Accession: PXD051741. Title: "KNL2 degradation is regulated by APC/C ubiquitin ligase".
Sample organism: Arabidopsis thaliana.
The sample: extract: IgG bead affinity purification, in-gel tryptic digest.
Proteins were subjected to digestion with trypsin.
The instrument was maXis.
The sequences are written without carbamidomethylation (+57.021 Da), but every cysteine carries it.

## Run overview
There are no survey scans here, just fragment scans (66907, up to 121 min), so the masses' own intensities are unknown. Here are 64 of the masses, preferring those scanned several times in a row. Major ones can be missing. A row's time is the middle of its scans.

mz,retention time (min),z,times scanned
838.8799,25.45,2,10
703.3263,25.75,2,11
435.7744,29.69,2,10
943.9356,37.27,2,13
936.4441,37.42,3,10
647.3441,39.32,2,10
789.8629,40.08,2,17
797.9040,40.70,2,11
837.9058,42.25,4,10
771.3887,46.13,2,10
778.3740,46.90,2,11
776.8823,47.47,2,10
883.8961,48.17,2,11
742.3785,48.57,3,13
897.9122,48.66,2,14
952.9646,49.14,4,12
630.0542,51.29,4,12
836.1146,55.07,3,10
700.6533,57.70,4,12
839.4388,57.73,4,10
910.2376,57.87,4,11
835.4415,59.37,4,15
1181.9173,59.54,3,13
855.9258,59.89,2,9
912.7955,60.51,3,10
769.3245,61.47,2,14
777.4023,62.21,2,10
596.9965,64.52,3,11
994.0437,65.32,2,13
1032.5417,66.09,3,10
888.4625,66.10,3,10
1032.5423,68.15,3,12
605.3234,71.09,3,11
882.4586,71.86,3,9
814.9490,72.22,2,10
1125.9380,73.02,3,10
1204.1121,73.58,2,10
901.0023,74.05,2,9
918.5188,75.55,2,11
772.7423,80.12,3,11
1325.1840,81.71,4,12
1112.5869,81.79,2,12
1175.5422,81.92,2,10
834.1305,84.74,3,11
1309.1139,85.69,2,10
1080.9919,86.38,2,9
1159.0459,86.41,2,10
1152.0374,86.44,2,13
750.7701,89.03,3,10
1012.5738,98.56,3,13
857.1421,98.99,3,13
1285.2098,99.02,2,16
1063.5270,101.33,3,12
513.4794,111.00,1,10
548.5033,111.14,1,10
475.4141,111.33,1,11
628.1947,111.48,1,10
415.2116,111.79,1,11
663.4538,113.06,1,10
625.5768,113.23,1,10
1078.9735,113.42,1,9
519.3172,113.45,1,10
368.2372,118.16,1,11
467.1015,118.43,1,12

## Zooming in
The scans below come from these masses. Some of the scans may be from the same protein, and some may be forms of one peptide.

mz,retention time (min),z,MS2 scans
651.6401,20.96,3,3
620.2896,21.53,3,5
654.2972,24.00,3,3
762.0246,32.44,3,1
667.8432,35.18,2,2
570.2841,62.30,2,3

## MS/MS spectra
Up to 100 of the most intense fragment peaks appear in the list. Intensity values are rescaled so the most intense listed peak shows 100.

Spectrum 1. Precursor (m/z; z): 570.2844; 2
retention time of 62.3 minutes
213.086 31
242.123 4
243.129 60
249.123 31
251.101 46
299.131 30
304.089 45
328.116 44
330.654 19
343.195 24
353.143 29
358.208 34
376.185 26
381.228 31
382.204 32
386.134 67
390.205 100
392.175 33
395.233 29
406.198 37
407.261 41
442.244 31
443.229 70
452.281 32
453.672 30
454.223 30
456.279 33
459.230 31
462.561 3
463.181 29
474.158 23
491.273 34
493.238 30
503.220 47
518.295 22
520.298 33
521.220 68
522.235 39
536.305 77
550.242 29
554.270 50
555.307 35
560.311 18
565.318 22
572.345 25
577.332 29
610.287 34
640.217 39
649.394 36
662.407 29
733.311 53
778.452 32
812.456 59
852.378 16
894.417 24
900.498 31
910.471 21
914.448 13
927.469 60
Possible sequences:
1. DPDYLEFLK (confidence 99%)
Labelled peaks: 536.31 y4; 521.22 int DYLE; 927.47 y7; 812.46 y6; 733.31 b6; 328.12 b3; 407.26 y3; 406.20 int YLE; 649.39 y5; 213.09 b2; 518.30 y4-H2O; 910.47 y7-NH3

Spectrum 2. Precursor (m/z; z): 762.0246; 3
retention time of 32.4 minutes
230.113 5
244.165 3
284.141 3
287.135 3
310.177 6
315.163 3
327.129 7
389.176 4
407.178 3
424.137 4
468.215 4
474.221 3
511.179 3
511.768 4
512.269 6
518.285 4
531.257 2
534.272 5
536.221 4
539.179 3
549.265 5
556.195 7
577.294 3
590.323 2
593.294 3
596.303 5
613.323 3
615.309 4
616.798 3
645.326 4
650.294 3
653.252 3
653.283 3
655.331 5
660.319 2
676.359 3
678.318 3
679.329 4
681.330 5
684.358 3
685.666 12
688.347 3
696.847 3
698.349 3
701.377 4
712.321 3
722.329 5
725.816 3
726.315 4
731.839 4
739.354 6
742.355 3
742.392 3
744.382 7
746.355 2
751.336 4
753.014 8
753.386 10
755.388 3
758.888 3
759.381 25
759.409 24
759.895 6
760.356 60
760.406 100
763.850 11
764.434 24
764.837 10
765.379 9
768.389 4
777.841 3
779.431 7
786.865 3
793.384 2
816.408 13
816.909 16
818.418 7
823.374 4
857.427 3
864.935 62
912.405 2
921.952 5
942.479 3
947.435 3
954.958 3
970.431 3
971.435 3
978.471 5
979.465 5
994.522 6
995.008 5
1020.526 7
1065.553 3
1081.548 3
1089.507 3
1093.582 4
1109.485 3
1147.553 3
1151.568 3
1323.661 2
Possible sequences:
1. DNPDNPPPQPEQHIDTNLSR (confidence 90%)
Labelled peaks: 864.94 y15^2+; 759.38 y13-NH3^2+; 816.91 y14^2+ iso1; 816.41 y14^2+; 685.67 y18^3+; 327.13 b3; 556.20 b5; 921.95 y16^2+; 979.47 y17^2+; 549.27 int PPQPE; 655.33 y11^2+; 539.18 b5-NH3; 758.89 y13-H2O^2+; 653.25 b6; 1065.55 y9-H2O; 315.16 int NLS; 590.32 y5

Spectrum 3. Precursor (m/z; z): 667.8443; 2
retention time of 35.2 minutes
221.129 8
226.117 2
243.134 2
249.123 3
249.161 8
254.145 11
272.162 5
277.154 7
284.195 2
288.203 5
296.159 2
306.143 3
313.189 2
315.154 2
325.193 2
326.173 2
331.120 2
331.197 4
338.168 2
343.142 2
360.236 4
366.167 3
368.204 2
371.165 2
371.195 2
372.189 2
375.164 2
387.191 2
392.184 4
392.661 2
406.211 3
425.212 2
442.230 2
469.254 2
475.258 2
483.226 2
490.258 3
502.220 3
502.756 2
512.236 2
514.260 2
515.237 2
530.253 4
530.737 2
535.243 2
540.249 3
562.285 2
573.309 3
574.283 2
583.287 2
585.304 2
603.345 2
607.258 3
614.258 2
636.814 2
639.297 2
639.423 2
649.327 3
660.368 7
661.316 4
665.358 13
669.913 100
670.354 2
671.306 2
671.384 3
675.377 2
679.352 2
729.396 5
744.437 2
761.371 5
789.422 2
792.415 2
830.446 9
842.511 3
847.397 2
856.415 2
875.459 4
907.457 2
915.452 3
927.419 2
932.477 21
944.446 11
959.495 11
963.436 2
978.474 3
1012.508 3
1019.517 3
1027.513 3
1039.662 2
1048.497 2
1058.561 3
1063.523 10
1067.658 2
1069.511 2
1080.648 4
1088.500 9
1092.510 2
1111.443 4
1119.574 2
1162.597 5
Possible sequences:
1. ATVMGSQGLSDIR (confidence 90%)
Labelled peaks: 932.48 y9; 254.15 b3-H2O; 1063.52 y10; 660.37 y6; 288.20 y2; 1162.60 y11; 272.16 b3; 875.46 y8; 490.26 y4; 915.45 y9-NH3; 603.35 y5

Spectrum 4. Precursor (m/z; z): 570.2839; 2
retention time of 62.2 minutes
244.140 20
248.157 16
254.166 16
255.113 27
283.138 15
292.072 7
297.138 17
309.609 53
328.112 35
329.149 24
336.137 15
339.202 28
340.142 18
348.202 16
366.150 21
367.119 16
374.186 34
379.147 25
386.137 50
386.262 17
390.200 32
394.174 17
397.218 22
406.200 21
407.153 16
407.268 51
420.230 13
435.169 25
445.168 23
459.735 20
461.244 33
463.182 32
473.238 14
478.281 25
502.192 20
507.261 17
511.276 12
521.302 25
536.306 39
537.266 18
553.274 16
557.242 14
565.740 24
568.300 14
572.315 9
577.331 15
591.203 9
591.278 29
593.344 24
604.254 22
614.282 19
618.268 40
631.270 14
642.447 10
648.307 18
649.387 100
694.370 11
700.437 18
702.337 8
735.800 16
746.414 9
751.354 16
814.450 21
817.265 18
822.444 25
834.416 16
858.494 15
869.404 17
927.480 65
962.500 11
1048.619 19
Same precursor as scan 1 and at about the same time. Shared peaks include that scan's b3, y3, y4, y5 and y7.
Possible sequences:
1. DPDYLEFLK (confidence 99%)
Labelled peaks: 649.39 y5; 927.48 y7; 407.27 y3; 536.31 y4; 328.11 b3; 604.25 b5

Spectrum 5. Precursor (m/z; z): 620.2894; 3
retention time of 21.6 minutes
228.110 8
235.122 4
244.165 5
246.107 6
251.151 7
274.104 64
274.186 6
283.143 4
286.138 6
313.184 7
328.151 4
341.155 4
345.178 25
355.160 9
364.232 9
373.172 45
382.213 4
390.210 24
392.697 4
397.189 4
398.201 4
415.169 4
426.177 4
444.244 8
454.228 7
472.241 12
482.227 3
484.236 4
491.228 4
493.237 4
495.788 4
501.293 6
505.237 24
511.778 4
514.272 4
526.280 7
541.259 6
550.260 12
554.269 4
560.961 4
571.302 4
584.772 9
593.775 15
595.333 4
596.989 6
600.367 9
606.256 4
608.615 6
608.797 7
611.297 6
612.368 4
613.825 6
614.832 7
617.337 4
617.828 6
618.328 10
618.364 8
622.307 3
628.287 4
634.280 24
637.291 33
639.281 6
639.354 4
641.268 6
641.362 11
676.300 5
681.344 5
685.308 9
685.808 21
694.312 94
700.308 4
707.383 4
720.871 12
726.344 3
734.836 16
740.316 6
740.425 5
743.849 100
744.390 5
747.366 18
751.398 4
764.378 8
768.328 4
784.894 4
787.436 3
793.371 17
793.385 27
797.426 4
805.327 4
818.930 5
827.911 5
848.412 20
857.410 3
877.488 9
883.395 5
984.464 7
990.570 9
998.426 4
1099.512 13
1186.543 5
Possible sequences:
1. SGEVVNSSGGHTLEN(deam)GSAR (confidence 99%)
Labelled peaks: 743.85 y15^2+; 694.31 y14^2+; 274.10 b3; 373.17 b4; 637.29 y13^2+; 793.39 y16^2+; 345.18 a4; 634.28 y6; 505.24 y5; 390.21 y4; 848.41 y8; 747.37 y7; 734.84 y15-H2O^2+; 593.78 y12^2+; 1099.51 y11; 472.24 b5; 550.26 y11^2+; 355.16 b4-H2O; 584.77 y12-H2O^2+; 685.31 y14-H2O^2+; 444.24 a5; 454.23 b5-H2O; 541.26 y11-H2O^2+; 246.11 a3; 286.14 int GEV; 1186.54 y12; 493.24 y9^2+; 628.29 y13-H2O^2+; 484.24 y9-H2O^2+

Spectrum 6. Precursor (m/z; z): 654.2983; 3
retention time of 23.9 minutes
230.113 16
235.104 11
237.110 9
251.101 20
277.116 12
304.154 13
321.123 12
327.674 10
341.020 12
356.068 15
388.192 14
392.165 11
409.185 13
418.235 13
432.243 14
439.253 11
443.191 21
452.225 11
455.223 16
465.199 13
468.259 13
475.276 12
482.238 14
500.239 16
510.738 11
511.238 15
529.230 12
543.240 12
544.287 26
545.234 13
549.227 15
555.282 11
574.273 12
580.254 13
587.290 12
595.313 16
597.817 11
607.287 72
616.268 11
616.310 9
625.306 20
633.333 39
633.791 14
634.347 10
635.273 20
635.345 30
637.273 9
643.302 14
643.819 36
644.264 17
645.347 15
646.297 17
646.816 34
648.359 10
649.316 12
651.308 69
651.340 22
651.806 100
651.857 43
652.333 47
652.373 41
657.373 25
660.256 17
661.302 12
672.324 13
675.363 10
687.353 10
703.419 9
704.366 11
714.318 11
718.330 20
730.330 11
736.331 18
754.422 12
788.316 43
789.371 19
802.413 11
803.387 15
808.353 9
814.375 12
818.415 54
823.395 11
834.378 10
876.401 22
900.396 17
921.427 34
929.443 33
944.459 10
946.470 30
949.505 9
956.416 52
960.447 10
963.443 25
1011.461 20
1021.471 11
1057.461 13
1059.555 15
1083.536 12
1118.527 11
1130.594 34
Possible sequences:
1. RDGSEDQPLSSAGNN(deam)GEVK (confidence 90%)
2. RDGSEDQPLSSAGN(deam)NGEVK (confidence 10%)
These differ only in where the modification sits.
Labelled peaks under the best match: 651.81 y13^2+ iso1; 651.31 y13^2+; 788.32 b7; 963.44 y10; 876.40 y9; 443.19 b8^2+; 718.33 y7; 789.37 y8; 660.26 b6; 643.30 y6-H2O; 432.24 y4; 545.23 b5; 587.29 y12^2+; 661.30 y6; 543.24 b10^2+; 808.35 y16-NH3^2+

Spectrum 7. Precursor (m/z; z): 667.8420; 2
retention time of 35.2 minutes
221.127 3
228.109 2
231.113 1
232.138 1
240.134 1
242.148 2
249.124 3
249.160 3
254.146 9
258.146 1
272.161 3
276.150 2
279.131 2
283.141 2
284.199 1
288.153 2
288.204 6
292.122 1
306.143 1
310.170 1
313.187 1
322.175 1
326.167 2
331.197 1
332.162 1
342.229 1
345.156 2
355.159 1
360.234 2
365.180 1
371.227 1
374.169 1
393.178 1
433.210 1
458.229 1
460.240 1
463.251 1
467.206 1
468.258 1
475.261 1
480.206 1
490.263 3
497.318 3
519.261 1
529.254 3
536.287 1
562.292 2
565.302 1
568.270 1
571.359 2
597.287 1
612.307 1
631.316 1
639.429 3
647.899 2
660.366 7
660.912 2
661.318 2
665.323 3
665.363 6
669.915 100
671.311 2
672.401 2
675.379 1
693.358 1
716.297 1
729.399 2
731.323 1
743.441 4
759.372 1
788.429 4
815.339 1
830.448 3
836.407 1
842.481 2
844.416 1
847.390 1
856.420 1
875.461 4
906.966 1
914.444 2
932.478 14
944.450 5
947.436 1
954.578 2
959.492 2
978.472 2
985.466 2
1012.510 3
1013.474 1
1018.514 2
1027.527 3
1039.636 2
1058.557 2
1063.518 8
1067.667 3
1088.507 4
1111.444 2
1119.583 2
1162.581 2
The same precursor as scan 3 and at about the same time. Recurring here: that scan's b3, y2, y4, y6, y8, y9, y10 and y11.
Possible sequences:
1. ATVMGSQGLSDIR (confidence 99%)
Labelled peaks: 932.48 y9; 1063.52 y10; 660.37 y6; 288.20 y2; 875.46 y8; 788.43 y7; 272.16 b3; 490.26 y4; 914.44 b10-H2O; 1162.58 y11; 240.13 int GLS-H2O; 258.15 int GLS; 458.23 y9-NH3^2+; 322.18 y6-NH3^2+; 332.16 int TVM

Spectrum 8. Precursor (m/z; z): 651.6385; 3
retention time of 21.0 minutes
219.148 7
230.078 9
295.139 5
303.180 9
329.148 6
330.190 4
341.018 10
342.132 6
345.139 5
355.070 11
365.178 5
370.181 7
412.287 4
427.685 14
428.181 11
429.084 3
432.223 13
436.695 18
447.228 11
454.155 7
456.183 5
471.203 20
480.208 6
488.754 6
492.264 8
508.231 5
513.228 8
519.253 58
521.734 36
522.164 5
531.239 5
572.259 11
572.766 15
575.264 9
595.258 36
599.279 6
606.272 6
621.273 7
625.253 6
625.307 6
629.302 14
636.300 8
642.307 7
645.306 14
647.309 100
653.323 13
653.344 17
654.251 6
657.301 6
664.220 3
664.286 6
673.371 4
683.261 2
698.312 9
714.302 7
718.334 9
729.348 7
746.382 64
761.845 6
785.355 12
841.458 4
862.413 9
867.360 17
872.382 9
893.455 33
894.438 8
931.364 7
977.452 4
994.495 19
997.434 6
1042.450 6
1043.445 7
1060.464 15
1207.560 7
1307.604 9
Possible sequences:
1. NDSRPSQSSTFVQSEQR (confidence 99%)
Labelled peaks: 647.31 y5; 746.38 y6; 519.25 y4; 595.26 b11-H2O^2+; 521.73 b10-H2O^2+; 893.46 y7; 471.20 b9-H2O^2+; 994.50 y8; 436.70 b8^2+; 1060.46 b10; 629.30 y5-H2O; 427.69 b8-H2O^2+; 432.22 y3; 785.36 b7; 447.23 y7^2+; 428.18 b8-NH3^2+; 872.38 b8; 862.41 y15^2+; 303.18 y2; 230.08 b2; 729.35 y6-NH3; 1043.45 b10-NH3; 480.21 b9^2+; 1042.45 b10-H2O; 329.15 b6^2+; 657.30 b6; 488.75 y8-H2O^2+; 345.14 int QSE; 365.18 y6-NH3^2+; 456.18 b4-NH3; 977.45 y8-NH3

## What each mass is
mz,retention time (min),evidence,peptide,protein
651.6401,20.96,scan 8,NDSRPSQSSTFVQSEQR,UPF3
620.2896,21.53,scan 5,SGEVVNSSGGHTLEN(deam)GSAR,UPF3
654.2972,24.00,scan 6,RDGSEDQPLSSAGNN(deam)GEVK (site uncertain),UPF3
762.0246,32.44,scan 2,DNPDNPPPQPEQHIDTNLSR,UPF3
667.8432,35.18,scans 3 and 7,ATVMGSQGLSDIR,a variant or close relative of UPF3
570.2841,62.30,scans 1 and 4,DPDYLEFLK,UPF3

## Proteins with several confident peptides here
- Scans 1, 2, 3, 4, 5, 6, 7 and 8: 6 peptides of Regulator of nonsense transcripts UPF3 (UPF3, Q9FVW4) or of its close relatives.